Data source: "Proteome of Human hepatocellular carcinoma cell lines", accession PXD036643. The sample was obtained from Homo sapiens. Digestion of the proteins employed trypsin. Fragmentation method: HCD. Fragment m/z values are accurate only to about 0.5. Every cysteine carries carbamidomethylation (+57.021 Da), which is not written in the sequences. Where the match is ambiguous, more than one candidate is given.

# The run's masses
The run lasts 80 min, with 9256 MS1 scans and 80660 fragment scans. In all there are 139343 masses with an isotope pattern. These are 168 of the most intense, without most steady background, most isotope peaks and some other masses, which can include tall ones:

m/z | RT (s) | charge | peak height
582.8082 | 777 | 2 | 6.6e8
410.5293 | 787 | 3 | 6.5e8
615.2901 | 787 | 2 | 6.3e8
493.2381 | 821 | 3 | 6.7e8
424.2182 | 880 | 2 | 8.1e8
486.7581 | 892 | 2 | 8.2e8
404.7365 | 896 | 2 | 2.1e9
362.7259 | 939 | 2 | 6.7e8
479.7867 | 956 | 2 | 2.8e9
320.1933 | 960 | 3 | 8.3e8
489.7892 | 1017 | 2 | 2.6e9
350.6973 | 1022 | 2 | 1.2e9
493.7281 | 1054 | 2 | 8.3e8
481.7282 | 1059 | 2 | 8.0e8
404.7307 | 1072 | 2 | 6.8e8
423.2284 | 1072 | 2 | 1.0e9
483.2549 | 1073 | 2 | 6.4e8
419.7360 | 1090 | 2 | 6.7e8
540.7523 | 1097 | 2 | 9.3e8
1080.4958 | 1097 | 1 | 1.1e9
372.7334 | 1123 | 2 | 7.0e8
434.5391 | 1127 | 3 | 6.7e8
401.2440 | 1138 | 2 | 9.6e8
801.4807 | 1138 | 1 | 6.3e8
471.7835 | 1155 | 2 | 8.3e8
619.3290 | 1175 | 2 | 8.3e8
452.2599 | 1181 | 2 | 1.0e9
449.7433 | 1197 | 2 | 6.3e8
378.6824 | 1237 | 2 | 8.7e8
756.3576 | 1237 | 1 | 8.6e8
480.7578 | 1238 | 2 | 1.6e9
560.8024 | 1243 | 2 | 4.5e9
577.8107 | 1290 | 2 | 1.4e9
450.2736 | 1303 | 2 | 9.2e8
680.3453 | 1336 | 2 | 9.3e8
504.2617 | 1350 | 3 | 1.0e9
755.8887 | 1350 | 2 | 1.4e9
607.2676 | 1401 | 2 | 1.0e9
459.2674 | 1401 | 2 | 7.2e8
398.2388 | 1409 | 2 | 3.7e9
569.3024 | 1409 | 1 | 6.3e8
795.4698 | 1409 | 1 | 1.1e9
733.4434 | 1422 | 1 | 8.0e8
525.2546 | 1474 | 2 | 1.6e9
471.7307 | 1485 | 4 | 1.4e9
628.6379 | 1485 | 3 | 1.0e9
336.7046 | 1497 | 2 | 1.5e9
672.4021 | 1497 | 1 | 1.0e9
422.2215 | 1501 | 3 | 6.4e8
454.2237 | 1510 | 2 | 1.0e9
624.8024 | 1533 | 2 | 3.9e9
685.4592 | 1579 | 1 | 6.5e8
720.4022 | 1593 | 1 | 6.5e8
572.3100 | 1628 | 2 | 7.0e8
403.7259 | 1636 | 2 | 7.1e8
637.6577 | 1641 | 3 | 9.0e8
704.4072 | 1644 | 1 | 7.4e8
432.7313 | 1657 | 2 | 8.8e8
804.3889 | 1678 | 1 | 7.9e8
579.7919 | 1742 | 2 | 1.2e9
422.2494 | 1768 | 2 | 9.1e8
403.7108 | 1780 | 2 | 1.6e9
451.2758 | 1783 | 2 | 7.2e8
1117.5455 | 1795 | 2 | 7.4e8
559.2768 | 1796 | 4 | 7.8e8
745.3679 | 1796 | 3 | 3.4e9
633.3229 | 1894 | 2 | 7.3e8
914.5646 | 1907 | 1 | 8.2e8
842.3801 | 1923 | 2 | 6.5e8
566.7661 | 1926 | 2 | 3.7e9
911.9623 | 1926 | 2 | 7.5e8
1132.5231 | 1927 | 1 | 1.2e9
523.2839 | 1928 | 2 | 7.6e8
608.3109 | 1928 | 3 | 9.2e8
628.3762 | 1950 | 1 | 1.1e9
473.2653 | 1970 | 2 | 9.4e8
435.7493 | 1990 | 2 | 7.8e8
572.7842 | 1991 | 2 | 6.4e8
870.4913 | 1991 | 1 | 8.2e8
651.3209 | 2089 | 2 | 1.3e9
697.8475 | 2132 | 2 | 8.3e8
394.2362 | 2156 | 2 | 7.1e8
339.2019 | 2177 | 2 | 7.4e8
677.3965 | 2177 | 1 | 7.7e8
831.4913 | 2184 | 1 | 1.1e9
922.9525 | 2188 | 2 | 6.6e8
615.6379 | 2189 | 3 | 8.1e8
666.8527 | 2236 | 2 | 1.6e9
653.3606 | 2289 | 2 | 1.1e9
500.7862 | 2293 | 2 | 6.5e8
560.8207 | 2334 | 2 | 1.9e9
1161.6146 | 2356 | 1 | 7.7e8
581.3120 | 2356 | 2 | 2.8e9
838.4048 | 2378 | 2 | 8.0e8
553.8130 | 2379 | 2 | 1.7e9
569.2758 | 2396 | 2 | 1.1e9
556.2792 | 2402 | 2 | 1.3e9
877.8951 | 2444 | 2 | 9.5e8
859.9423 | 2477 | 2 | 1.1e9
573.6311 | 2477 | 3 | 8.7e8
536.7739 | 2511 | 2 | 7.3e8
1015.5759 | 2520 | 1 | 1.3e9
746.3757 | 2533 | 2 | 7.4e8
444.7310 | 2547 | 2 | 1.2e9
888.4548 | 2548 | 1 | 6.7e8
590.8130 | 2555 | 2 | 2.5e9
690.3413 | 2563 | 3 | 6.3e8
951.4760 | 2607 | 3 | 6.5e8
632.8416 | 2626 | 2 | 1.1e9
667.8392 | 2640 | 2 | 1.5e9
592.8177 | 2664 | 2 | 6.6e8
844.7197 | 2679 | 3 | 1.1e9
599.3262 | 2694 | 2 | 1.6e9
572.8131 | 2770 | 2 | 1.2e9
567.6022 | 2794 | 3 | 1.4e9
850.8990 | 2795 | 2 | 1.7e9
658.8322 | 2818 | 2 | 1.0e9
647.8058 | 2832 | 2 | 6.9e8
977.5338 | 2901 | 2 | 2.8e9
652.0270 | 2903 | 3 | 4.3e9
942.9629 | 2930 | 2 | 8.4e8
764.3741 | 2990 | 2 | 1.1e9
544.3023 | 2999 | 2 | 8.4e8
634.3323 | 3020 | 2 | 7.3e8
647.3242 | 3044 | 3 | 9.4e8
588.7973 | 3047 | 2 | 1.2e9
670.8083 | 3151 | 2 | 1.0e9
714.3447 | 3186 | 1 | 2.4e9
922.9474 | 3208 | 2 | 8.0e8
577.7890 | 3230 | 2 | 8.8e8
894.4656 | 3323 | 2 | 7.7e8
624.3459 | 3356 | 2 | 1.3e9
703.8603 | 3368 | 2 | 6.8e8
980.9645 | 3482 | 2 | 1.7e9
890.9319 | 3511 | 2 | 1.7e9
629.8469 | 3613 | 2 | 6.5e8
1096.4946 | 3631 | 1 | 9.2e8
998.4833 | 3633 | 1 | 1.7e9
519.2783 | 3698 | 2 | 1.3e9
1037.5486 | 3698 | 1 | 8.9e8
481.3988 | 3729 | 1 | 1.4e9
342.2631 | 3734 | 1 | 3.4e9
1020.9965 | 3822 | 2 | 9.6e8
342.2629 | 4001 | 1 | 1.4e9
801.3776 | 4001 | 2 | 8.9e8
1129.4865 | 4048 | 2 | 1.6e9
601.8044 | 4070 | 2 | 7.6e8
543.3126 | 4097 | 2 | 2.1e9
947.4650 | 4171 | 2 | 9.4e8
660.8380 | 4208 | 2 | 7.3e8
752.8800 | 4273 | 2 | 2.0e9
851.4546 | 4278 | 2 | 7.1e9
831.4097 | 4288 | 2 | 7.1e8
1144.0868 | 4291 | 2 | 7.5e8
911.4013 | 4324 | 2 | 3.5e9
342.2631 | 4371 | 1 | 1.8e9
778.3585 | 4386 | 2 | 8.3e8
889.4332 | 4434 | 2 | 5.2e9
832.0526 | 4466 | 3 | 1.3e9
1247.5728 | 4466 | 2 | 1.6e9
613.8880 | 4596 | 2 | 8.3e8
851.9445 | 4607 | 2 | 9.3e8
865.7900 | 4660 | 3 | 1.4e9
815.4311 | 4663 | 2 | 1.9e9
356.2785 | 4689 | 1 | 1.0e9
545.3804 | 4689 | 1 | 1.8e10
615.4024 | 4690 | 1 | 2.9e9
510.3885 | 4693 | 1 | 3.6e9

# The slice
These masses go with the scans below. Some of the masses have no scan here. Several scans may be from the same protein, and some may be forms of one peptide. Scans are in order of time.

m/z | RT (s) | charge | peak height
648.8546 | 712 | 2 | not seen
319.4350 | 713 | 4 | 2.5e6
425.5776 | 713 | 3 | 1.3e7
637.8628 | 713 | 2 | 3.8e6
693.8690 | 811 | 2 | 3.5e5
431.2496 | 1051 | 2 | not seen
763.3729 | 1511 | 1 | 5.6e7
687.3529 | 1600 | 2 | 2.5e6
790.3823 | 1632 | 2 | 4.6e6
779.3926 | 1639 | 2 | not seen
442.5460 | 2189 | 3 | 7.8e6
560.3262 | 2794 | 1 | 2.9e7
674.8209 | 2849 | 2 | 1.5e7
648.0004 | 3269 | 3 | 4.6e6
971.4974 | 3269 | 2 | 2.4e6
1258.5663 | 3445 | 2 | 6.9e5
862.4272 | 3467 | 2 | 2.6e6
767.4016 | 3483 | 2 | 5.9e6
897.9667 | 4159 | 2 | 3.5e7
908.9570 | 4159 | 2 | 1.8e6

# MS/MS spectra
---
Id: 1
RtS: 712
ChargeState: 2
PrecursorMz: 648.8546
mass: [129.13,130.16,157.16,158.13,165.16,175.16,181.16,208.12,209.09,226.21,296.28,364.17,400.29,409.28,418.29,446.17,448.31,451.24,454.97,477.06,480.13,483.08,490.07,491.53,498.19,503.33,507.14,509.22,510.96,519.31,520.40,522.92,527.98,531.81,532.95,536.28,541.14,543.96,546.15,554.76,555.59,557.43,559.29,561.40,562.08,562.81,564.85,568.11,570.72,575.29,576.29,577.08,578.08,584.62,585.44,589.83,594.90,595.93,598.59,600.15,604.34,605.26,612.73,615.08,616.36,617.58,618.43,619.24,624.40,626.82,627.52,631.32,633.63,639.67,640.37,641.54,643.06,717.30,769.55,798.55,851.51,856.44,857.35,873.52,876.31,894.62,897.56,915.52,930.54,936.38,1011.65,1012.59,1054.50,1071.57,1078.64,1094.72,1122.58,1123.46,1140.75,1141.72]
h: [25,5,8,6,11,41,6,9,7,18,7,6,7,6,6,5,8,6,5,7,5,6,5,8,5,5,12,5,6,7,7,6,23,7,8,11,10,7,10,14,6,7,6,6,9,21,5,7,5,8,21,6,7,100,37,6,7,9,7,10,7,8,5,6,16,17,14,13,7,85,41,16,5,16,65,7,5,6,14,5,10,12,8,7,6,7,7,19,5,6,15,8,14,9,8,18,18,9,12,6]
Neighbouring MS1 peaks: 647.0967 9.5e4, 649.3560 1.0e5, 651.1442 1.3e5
Peaks accounted for: 175.16 [y1 +R]; 400.29 [y3 +PQ]; 873.52 [y7]; 1071.57 [y9 +PT]; 536.28 [y9²⁺]; 584.62 [y10²⁺ +P]; 226.21 [b2 +KP]; 618.43 [b6]; 769.55 [b7 +E(+21.98)]; 897.56 [b8 +K]; 1122.58 [b10 +PQ]; 562.08 [b10²⁺]; 157.16 [y1-H2O]; 856.44 [y7-NH3]; 208.12 [b2-H2O]; 503.33 [b5-H2O]; 857.35 [y7-NH3 M+1]; 1123.46 [b10 M+1]
Best hit: KPPTPPEKPQR and a sodium ion in place of a proton (+21.982 Da), position not fixed by the fragments (0.90)
Protein: Unconventional myosin-XVB (MYO15B, Q96JP2)

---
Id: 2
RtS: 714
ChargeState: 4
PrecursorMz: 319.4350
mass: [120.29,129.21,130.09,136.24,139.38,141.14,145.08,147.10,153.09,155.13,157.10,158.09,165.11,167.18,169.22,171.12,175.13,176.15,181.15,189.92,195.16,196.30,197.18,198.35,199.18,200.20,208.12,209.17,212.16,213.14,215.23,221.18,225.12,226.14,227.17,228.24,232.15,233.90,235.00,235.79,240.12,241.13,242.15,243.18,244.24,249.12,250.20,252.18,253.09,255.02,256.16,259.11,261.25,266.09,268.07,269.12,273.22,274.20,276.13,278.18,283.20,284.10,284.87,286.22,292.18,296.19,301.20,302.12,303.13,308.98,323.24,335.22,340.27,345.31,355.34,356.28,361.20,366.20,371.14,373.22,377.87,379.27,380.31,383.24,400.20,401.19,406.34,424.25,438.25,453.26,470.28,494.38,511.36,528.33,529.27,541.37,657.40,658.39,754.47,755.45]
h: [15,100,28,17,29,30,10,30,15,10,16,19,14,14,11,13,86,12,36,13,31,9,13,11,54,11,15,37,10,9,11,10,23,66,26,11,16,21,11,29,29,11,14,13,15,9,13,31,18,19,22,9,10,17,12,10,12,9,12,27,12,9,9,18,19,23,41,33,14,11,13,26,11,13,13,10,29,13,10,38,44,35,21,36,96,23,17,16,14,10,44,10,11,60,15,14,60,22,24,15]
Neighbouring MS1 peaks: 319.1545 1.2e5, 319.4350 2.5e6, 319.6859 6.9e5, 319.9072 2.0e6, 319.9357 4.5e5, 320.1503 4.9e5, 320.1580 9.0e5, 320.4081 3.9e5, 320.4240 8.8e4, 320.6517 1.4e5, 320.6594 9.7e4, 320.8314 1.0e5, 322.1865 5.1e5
Against scan 1, this peptide measures about 21.98 Da lighter. Shared peaks include scan 1's b2, y1 and y3.
Peaks accounted for: 175.13 [y1 +R]; 303.13 [y2 +Q]; 400.20 [y3 +P]; 528.33 [y4 +K]; 657.40 [y5 +E]; 754.47 [y6 +P]; 377.87 [y6²⁺]; 226.14 [b2 +KP]; 323.24 [b3 +P]; 424.25 [b4 +T]; 261.25 [b5²⁺ +P]; 438.25 [b8²⁺ +PEK]; 157.10 [y1-H2O]; 208.12 [b2-H2O]; 209.17 [b2-NH3]; 252.18 [y6³⁺ or b5-H2O²⁺]; 383.24 [y10³⁺ or y3-NH3]; 401.19 [y3 M+1]; 529.27 [y4 M+1]; 658.39 [y5 M+1]
Best hit: KPPTPPEKPQR (0.99)
Protein: Unconventional myosin-XVB (MYO15B, Q96JP2)

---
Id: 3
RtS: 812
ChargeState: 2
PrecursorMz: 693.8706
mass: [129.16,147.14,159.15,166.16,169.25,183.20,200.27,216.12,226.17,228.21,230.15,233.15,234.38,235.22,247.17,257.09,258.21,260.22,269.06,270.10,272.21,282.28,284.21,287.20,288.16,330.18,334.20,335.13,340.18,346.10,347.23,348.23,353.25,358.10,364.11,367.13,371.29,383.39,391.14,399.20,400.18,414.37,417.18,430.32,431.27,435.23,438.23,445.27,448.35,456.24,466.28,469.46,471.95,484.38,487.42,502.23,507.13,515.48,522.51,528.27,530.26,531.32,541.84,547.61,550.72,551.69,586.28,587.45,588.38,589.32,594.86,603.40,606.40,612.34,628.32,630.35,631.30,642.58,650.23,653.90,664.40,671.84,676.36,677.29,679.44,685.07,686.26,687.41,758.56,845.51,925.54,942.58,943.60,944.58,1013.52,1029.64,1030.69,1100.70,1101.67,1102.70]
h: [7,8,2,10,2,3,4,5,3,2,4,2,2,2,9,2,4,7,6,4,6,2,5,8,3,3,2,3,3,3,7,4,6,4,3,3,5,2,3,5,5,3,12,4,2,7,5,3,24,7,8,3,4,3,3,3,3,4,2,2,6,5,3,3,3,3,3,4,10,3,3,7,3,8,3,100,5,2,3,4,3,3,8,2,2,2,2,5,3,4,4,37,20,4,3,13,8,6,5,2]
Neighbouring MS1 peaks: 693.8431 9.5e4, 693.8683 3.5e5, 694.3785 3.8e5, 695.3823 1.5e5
Peaks accounted for: 272.21 [y2 +PR]; 487.42 [y4 +SK]; 588.38 [y5 +T]; 687.41 [y6 +V]; 758.56 [y7 +A]; 845.51 [y8 +S]; 942.58 [y9 +P]; 1029.64 [y10 +S]; 1100.70 [y11 +A]; 159.15 [b2 +AS]; 287.20 [b3 +Q]; 445.27 [b5 +AS]; 925.54 [y9-NH3]; 340.18 [b4-H2O]; 612.34 [b7-NH3]; 330.18 [a4]; 417.18 [a5]; 589.32 [y5 M+1]; 943.60 [y9 M+1]; 1030.69 [y10 M+1]; 1101.67 [y11 M+1]
Best hit: ASQASPSAVTSKPR (0.99)
Protein: Unconventional myosin-XVB (MYO15B, Q96JP2)

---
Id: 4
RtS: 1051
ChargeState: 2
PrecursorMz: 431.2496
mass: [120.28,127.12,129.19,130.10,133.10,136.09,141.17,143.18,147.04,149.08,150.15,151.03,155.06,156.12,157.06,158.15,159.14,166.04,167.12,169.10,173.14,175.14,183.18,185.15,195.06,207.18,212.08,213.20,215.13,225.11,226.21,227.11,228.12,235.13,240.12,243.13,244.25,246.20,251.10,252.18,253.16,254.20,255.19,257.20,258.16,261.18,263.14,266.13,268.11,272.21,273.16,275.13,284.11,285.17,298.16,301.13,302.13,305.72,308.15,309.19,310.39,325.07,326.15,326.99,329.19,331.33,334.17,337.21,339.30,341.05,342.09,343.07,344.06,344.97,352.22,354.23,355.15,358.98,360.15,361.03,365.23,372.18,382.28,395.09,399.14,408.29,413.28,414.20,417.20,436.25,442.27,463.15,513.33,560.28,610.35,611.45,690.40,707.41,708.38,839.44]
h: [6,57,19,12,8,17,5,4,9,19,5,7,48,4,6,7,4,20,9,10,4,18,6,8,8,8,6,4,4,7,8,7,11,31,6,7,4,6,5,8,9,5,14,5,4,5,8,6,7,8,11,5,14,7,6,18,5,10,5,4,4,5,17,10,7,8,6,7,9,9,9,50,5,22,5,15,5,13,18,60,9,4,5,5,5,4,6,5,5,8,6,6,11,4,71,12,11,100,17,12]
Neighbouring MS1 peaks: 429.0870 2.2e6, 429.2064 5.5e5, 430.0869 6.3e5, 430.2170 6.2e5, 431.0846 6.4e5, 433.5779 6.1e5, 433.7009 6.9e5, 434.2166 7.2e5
Peaks accounted for: 175.14 [y1 +R]; 272.21 [y2 +P]; 343.07 [y3 +A]; 442.27 [y4 +V]; 513.33 [y5 +A]; 610.35 [y6 +P]; 305.72 [y6²⁺]; 707.41 [y7 +P]; 354.23 [y7²⁺]; 155.06 [b2 +GP]; 252.18 [b3 +P]; 157.06 [y1-H2O]; 326.15 [y3-NH3]; 690.40 [y7-NH3]; 127.12 [a2]; 611.45 [y6 M+1]; 708.38 [y7 M+1]
Best hit: GPPPAVAPR (0.99)
Protein: Unconventional myosin-XVB (MYO15B, Q96JP2)

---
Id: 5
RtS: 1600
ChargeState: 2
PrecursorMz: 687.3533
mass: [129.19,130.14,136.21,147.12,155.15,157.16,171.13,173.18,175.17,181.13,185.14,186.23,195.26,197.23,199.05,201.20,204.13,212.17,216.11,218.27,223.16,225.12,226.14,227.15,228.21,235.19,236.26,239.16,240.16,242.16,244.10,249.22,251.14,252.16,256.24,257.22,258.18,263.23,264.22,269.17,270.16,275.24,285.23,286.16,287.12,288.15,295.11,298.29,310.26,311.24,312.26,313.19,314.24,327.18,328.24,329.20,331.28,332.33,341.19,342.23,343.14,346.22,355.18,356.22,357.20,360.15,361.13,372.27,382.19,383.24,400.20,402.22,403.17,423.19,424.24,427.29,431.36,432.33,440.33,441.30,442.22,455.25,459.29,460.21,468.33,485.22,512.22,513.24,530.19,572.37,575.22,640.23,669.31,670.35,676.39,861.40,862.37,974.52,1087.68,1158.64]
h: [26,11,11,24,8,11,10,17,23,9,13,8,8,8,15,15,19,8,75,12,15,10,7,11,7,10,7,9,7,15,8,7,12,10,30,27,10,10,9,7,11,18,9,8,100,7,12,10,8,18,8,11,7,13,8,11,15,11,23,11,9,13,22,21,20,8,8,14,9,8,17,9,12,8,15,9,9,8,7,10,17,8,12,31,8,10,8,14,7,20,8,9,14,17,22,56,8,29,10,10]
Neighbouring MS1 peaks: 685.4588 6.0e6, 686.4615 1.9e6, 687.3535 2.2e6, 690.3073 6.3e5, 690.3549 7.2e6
Peaks accounted for: 147.12 [y1 +K]; 204.13 [y2 +G]; 275.24 [y3 +A]; 346.22 [y4 +A]; 403.17 [y5 +G]; 460.21 [y6 +G]; 575.22 [y7 +D]; 676.39 [y8 +T]; 861.40 [y10 +GQ]; 431.36 [y10²⁺]; 974.52 [y11 +L]; 1087.68 [y12 +L]; 1158.64 [y13 +A]; 216.11 [b2 +SQ]; 287.12 [b3 +A]; 400.20 [b4 +L]; 513.24 [b5 +L]; 329.20 [y4-NH3]; 442.22 [y6-H2O]; 199.05 [b2-NH3]; 269.17 [b3-H2O]; 270.16 [b3-NH3]; 382.19 [b4-H2O]; 372.27 [a4]; 485.22 [a5]; 862.37 [y10 M+1]
Best hit: SQALLGQTDGGAAGK (0.99)
Protein: Unconventional myosin-XVB (MYO15B, Q96JP2)

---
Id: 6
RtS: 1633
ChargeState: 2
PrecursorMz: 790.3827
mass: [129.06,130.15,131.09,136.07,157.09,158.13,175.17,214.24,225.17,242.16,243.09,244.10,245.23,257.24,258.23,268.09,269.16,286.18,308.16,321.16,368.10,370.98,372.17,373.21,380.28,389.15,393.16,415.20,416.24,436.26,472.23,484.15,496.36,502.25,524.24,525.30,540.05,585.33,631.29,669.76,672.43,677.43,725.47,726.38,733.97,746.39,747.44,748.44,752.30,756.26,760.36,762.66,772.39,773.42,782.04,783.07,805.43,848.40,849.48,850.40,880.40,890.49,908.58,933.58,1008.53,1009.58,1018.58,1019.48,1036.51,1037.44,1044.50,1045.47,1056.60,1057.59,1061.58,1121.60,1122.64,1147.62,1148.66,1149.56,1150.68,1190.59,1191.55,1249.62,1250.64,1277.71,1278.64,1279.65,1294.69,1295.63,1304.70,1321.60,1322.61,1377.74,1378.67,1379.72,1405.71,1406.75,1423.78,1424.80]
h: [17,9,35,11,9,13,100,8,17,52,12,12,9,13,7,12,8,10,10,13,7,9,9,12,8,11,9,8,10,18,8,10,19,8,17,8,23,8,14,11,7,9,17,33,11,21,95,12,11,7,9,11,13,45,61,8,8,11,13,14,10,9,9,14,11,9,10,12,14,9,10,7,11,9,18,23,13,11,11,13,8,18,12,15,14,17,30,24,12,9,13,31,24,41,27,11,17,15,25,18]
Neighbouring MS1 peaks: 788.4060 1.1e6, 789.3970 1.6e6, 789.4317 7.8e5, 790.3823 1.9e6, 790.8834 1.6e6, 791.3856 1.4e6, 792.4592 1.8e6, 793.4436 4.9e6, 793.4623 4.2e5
Peaks accounted for: 175.17 [y1 +R]; 672.43 [y5]; 1056.60 [y8 +QQQ]; 733.97 [y11²⁺ +QME(+21.98)]; 242.16 [b2 +LQ]; 373.21 [b3 +M]; 524.24 [b4 +E(+21.98)]; 908.58 [b7 +QQQ]; 1036.51 [b8 +Q]; 1149.56 [b9 +L]; 1277.71 [b10 +Q]; 1405.71 [b11 +Q]; 157.09 [y1-H2O]; 158.13 [y1-NH3]; 286.18 [y2-NH3]; 1190.59 [y9-NH3]; 1321.60 [y10-NH3]; 225.17 [b2-NH3]; 890.49 [b7-H2O]; 1018.58 [b8-H2O]; 1019.48 [b8-NH3]; 214.24 [a2]; 496.36 [a4]; 1037.44 [b8 M+1]; 1150.68 [b9 M+1]; 1191.55 [y9-NH3 M+1]; 1322.61 [y10-NH3 M+1]; 1406.75 [b11 M+1]
Best hit: LQMEQQQQLQQR with a sodium ion in place of a proton (+21.982 Da); the site is not settled (0.90)
Protein: Mitochondrial import receptor subunit TOM22 homolog (TOMM22, Q9NS69)

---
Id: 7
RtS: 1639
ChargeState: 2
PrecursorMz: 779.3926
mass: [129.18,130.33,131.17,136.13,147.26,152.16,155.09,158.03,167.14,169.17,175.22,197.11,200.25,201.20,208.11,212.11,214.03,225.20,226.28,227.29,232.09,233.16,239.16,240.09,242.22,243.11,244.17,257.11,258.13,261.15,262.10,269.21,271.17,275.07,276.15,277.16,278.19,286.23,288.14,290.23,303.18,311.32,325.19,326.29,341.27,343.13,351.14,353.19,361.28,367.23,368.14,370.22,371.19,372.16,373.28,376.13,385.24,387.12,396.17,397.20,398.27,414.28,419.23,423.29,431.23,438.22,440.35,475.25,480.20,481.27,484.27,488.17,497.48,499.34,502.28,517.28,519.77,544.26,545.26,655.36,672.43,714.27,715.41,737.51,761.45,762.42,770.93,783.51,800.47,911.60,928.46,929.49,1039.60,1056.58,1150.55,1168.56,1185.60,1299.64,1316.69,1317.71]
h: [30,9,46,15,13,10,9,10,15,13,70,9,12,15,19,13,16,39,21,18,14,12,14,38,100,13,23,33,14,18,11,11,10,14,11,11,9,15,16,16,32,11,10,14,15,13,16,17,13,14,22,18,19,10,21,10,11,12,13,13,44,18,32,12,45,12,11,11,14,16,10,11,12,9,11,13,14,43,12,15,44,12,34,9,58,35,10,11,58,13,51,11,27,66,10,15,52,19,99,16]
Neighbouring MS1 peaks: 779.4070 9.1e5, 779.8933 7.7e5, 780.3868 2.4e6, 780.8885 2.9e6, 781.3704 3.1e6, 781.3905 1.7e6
Relative to scan 6, this peptide measures about 21.98 Da lighter. Recurring here: that scan's b2, b3, y1, y5 and y8. Shifted by that mass: that scan's b4 to 502.28.
Peaks accounted for: 175.22 [y1 +R]; 303.18 [y2 +Q]; 431.23 [y3 +Q]; 544.26 [y4 +L]; 672.43 [y5 +Q]; 800.47 [y6 +Q]; 928.46 [y7 +Q]; 1056.58 [y8 +Q]; 1185.60 [y9 +E]; 1316.69 [y10 +M]; 242.22 [b2 +LQ]; 373.28 [b3 +M]; 502.28 [b4 +E]; 414.28 [y3-NH3]; 655.36 [y5-NH3]; 1039.60 [y8-NH3]; 1168.56 [y9-NH3]; 1299.64 [y10-NH3]; 225.20 [b2-NH3]; 484.27 [b4-H2O]; 545.26 [y4 M+1]; 929.49 [y7 M+1]; 1317.71 [y10 M+1]
Best hit: LQMEQQQQLQQR (0.99)
Protein: Mitochondrial import receptor subunit TOM22 homolog (TOMM22, Q9NS69)

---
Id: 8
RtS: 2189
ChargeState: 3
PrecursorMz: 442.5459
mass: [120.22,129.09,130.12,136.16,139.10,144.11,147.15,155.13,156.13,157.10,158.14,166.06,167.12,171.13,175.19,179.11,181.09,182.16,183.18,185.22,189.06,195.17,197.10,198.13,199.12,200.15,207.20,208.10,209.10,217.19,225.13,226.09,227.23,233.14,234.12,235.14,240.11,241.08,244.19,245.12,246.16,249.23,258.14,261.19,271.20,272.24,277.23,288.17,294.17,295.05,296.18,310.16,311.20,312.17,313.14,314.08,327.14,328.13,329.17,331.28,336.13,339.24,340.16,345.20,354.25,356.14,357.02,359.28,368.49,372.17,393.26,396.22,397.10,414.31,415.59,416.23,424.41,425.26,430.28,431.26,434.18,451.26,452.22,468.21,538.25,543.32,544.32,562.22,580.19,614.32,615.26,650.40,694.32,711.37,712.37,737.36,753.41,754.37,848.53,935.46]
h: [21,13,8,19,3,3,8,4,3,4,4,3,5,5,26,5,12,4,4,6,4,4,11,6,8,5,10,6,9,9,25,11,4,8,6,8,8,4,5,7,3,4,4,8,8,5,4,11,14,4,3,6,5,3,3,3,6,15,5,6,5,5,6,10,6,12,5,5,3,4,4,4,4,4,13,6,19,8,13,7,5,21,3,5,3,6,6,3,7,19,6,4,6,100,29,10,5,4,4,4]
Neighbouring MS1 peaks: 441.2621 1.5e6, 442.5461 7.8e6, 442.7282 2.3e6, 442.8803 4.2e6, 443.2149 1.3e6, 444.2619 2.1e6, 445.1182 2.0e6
Peaks accounted for: 175.19 [y1 +R]; 288.17 [y2 +L]; 451.26 [y3 +Y]; 614.32 [y4 +Y]; 711.37 [y5 +P]; 356.14 [y5²⁺]; 848.53 [y6 +H]; 935.46 [y7 +S]; 468.21 [y7²⁺]; 157.10 [y1-H2O]; 271.20 [y2-NH3]; 136.16 [imm(Y)]; 452.22 [y3 M+1]
Best hit: ENFSHPYYLR (0.99)
Protein: Unconventional myosin-XVB (MYO15B, Q96JP2)

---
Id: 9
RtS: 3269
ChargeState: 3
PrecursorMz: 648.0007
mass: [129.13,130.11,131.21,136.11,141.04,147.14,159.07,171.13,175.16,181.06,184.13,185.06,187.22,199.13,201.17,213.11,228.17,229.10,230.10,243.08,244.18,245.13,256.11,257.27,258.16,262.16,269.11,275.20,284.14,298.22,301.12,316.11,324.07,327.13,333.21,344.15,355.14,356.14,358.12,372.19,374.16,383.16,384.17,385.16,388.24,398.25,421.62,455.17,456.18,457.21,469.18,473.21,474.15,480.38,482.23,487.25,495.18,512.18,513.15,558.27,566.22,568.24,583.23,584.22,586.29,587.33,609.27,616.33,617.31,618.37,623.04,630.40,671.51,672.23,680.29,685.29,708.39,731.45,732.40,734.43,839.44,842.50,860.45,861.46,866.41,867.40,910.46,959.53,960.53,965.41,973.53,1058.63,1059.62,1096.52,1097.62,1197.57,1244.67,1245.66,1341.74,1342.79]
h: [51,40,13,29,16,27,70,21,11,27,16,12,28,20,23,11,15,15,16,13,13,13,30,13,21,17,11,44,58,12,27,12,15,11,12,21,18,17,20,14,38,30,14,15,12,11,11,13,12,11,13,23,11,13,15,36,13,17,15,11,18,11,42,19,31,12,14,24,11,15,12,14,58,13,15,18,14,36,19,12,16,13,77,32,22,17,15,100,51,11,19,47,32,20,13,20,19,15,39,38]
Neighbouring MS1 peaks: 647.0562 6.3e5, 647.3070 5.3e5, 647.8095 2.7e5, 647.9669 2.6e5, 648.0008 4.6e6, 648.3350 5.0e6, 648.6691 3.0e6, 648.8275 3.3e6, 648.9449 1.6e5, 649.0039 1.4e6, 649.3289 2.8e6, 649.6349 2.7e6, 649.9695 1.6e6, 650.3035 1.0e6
Peaks accounted for: 147.14 [y1 +K]; 275.20 [y2 +K]; 374.16 [y3 +V]; 487.25 [y4 +L]; 616.33 [y5 +E]; 731.45 [y6 +D]; 860.45 [y7 +E]; 959.53 [y8 +V]; 480.38 [y8²⁺]; 1058.63 [y9 +V]; 1244.67 [y10 +W]; 623.04 [y10²⁺]; 1341.74 [y11 +P]; 671.51 [y11²⁺]; 230.10 [b3 +AGT]; 258.16 [y2-NH3]; 842.50 [y7-H2O]; 269.11 [b4-H2O]; 512.18 [b6-H2O]; 583.23 [b7-H2O]; 680.29 [b8-H2O]; 866.41 [b9-H2O]; 965.41 [b10-H2O]; 129.13 [b2 or y1-H2O]; 159.07 [imm(W)]; 617.31 [y5 M+1]; 732.40 [y6 M+1]; 861.46 [y7 M+1]; 960.53 [y8 M+1]; 1059.62 [y9 M+1]; 1245.66 [y10 M+1]; 1342.79 [y11 M+1]
Best hit: AGTGENAPWVVEDELVKK (0.99)
Protein: Tyrosine-protein kinase BAZ1B (BAZ1B, Q9UIG0)

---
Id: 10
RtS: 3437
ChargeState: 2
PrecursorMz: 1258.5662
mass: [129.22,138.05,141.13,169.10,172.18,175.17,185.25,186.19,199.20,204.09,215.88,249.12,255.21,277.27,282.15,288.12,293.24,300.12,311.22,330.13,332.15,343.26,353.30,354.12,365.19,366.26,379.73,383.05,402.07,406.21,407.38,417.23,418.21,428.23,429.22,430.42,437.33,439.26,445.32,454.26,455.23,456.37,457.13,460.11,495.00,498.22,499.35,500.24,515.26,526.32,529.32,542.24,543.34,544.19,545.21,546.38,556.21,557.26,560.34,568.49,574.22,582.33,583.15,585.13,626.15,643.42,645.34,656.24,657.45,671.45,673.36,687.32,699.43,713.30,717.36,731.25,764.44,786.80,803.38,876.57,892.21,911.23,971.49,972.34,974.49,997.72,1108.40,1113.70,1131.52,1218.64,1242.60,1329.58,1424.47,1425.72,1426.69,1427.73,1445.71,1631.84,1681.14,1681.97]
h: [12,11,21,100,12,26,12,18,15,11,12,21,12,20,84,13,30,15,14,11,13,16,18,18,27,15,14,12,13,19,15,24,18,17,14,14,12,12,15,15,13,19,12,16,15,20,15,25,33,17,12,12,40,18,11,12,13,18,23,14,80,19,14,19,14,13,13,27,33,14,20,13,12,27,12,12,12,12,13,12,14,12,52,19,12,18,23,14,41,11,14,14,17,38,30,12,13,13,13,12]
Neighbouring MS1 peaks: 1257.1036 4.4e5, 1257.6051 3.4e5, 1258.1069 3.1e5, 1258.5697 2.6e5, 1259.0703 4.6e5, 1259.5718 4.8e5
Peaks accounted for: 175.17 [y1 +R]; 418.21 [y4 +ATA]; 515.26 [y5 +P]; 643.42 [y6 +Q]; 803.38 [y7 +C]; 971.49 [y9 +PA]; 1131.52 [y10 +C]; 1445.71 [y12 +WQ]; 1631.84 [y14 +GE]; 169.10 [b2 +PA]; 282.15 [b3 +L]; 445.32 [b4 +Y]; 574.22 [b5 +E]; 673.36 [b6 +V]; 330.13 [y3-NH3]; 556.21 [b5-H2O]; 141.13 [a2]; 417.23 [a4]; 546.38 [a5]; 645.34 [a6]; 972.34 [y9 M+1]
Best hit: PALYEVPDGEWQCPACQPATAR (0.99)
Protein: Tyrosine-protein kinase BAZ1B (BAZ1B, Q9UIG0)

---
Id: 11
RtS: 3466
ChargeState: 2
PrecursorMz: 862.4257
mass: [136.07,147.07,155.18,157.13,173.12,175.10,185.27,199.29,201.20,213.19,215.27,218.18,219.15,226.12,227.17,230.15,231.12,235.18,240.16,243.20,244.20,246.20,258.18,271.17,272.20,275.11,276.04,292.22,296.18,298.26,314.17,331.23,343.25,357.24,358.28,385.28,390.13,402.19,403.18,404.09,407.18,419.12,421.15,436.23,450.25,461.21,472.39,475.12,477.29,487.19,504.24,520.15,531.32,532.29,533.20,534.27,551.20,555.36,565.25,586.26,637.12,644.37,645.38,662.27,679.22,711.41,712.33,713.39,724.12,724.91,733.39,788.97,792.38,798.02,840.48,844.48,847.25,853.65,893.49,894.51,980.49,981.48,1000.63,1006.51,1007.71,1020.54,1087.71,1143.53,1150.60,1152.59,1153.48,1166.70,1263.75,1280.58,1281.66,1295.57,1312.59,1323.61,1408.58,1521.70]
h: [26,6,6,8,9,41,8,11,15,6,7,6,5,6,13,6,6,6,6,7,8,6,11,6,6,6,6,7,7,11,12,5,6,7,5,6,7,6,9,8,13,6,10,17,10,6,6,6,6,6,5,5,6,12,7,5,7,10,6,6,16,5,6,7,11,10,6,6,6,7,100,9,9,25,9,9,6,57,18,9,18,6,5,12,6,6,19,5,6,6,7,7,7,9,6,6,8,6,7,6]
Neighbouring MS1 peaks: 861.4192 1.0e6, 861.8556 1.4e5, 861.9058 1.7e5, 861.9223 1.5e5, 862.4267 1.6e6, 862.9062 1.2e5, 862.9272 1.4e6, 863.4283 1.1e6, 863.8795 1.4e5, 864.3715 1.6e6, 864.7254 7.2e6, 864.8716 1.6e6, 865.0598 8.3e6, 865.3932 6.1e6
Peaks accounted for: 175.10 [y1 +R]; 1000.63 [y10]; 1087.71 [y11 +S]; 733.39 [y15²⁺]; 798.02 [y16²⁺ +E]; 637.12 [b6]; 724.12 [b7 +S]; 1153.48 [b12]; 1323.61 [b14 +VA]; 157.13 [y1-H2O]; 271.17 [y2-NH3]; 788.97 [y16-H2O²⁺]; 231.12 [a2]; 385.28 [a4]; 1295.57 [a14]; 1521.70 [a16]; 853.65 [precursor-H2O²⁺]
Best hit: EEPGSDSGTTAVVALIR + a sodium ion in place of a proton (+21.982 Da) (site open) (0.90)
Protein: Protein phosphatase 1G (PPM1G, O15355)

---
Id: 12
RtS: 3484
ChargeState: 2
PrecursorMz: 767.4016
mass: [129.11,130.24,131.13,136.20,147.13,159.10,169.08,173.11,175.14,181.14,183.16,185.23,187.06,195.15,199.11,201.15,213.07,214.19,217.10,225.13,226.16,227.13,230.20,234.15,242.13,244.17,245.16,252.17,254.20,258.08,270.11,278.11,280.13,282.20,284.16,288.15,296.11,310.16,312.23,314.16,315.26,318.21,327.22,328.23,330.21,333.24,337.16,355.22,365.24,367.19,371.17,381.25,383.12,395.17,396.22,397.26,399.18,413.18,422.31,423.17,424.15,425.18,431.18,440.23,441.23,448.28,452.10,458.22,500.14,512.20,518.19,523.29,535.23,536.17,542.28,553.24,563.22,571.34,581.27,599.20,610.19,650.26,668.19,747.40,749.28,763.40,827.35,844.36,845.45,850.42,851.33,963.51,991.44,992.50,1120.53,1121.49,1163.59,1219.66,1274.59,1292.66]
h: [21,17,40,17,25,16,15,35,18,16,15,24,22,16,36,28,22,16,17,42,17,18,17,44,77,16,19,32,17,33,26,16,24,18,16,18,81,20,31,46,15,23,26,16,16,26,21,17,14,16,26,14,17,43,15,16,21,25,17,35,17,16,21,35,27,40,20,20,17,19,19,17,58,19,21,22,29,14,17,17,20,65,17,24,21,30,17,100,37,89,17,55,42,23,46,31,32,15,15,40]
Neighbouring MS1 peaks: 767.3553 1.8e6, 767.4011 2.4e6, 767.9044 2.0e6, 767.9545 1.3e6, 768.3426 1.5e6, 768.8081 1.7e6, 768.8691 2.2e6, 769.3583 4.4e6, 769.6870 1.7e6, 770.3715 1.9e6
Peaks accounted for: 147.13 [y1 +K]; 234.15 [y2 +S]; 333.24 [y3 +V]; 448.28 [y4 +D]; 563.22 [y5 +D]; 650.26 [y6 +S]; 763.40 [y7 +L]; 850.42 [y8 +S]; 963.51 [y9 +L]; 1163.59 [y11 +SL]; 1292.66 [y12 +E]; 242.13 [b2 +IQ]; 371.17 [b3 +E]; 458.22 [b4 +S]; 571.34 [b5 +L]; 129.11 [y1-H2O]; 217.10 [y2-NH3]; 431.18 [y4-NH3]; 225.13 [b2-NH3]; 440.23 [b4-H2O]; 553.24 [b5-H2O]; 851.33 [y8 M+1]
Best hit: IQESLLSLSDDVSK (0.99)
Protein: Unconventional myosin-XVB (MYO15B, Q96JP2)

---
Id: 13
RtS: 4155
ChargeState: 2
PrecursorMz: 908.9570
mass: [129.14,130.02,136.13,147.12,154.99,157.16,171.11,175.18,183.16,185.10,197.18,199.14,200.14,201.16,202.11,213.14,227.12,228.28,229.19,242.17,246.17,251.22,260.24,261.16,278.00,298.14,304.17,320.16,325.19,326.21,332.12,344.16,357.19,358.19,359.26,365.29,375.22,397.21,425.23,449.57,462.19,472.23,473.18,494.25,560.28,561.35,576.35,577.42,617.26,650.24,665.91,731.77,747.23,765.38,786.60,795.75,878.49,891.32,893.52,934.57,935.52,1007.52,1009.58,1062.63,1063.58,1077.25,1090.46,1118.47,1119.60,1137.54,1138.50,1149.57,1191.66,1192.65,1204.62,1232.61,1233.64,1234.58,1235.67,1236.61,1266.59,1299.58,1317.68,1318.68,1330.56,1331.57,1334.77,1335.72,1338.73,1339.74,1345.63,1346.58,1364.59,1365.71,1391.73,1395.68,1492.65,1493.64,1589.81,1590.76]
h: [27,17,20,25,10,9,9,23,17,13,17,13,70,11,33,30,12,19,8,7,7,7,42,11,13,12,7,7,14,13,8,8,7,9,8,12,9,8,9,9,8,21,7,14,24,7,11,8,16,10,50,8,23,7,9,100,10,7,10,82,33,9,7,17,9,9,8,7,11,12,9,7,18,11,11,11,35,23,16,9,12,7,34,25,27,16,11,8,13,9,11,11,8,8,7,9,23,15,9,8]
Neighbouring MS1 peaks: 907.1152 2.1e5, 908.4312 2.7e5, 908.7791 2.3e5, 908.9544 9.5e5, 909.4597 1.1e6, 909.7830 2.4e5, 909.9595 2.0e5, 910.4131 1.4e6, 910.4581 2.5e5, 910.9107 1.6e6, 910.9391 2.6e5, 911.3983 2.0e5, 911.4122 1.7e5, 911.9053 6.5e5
Peaks accounted for: no ion series assigned
Best hit: no confident match

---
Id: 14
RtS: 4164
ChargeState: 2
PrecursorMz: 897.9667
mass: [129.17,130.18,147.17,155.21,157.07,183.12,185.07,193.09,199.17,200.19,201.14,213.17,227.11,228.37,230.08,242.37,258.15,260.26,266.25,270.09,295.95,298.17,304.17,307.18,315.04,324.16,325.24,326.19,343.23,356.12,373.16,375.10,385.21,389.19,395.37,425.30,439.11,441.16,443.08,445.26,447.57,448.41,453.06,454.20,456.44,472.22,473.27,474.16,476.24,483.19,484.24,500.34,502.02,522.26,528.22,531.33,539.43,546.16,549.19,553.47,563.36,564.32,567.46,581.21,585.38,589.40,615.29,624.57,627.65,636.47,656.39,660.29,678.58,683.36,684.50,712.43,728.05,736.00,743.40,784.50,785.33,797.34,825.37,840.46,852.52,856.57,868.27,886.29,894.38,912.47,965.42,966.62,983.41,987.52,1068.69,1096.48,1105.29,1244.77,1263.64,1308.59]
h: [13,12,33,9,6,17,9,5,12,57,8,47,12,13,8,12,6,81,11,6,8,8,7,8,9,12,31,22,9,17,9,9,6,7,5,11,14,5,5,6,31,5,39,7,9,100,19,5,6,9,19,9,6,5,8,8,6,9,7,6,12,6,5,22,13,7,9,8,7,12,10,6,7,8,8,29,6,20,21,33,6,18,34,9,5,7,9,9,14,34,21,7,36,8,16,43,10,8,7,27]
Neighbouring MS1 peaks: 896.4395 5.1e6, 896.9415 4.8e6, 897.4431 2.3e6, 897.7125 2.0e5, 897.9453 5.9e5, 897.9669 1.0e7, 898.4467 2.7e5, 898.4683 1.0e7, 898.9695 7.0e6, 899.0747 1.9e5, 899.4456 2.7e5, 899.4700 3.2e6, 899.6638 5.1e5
Peaks accounted for: 147.17 [y1 +K]; 260.26 [y2 +I]; 472.22 [y4 +PD]; 585.38 [y5 +L]; 656.39 [y6 +A]; 743.40 [y7 +S]; 856.57 [y8 +I]; 987.52 [y9 +M]; 1244.77 [y11 +EQ]; 736.00 [y13²⁺ +PE]; 784.50 [y14²⁺ +P]; 325.24 [b3 +NLP]; 129.17 [y1-H2O]; 567.46 [y5-H2O]; 307.18 [b3-H2O]; 200.19 [a2]; 473.27 [y4 M+1]
Best hit: NLPPEEQMISALPDIK (0.99)
Protein: Protein phosphatase 1G (PPM1G, O15355)

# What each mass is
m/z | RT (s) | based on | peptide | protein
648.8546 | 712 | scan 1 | KPPTPPEKPQR + a sodium ion in place of a proton (+21.982 Da) (site open) | MYO15B
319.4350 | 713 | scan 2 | KPPTPPEKPQR | MYO15B
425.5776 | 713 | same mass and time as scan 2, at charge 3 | KPPTPPEKPQR | MYO15B
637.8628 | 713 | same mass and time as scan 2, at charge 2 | KPPTPPEKPQR | MYO15B
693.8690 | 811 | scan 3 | ASQASPSAVTSKPR | MYO15B
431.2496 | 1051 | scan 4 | GPPPAVAPR | MYO15B
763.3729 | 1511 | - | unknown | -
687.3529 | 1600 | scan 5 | SQALLGQTDGGAAGK | MYO15B
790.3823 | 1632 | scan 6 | LQMEQQQQLQQR with a sodium ion in place of a proton (+21.982 Da) (unlocalised) | TOMM22
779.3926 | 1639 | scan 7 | LQMEQQQQLQQR | TOMM22
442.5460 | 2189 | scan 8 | ENFSHPYYLR | MYO15B
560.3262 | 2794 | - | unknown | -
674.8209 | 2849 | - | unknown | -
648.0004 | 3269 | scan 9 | AGTGENAPWVVEDELVKK | BAZ1B
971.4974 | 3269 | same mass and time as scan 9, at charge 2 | AGTGENAPWVVEDELVKK | BAZ1B
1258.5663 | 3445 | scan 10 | PALYEVPDGEWQCPACQPATAR | BAZ1B
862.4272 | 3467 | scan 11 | EEPGSDSGTTAVVALIR plus a sodium ion in place of a proton (+21.982 Da), site not determined | PPM1G
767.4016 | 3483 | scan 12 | IQESLLSLSDDVSK | MYO15B
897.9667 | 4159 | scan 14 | NLPPEEQMISALPDIK | PPM1G
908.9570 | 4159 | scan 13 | unknown | -

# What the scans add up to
- Scans 1, 2, 3, 4, 5, 8 and 12: 6 peptides of Unconventional myosin-XVB (MYO15B, Q96JP2). These scans cover residues 1976-2000, 2207-2215, 2315-2324, 2621-2635 and 2648-2661 of its 3096 residues.
- Scans 9 and 10: 2 peptides of Tyrosine-protein kinase BAZ1B (BAZ1B, Q9UIG0). These scans cover residues 264-281 and 1216-1237 of its 1483 residues.
- Scans 11 and 14: 2 peptides of Protein phosphatase 1G (PPM1G, O15355). These scans cover residues 321-337 and 410-425 of its 546 residues.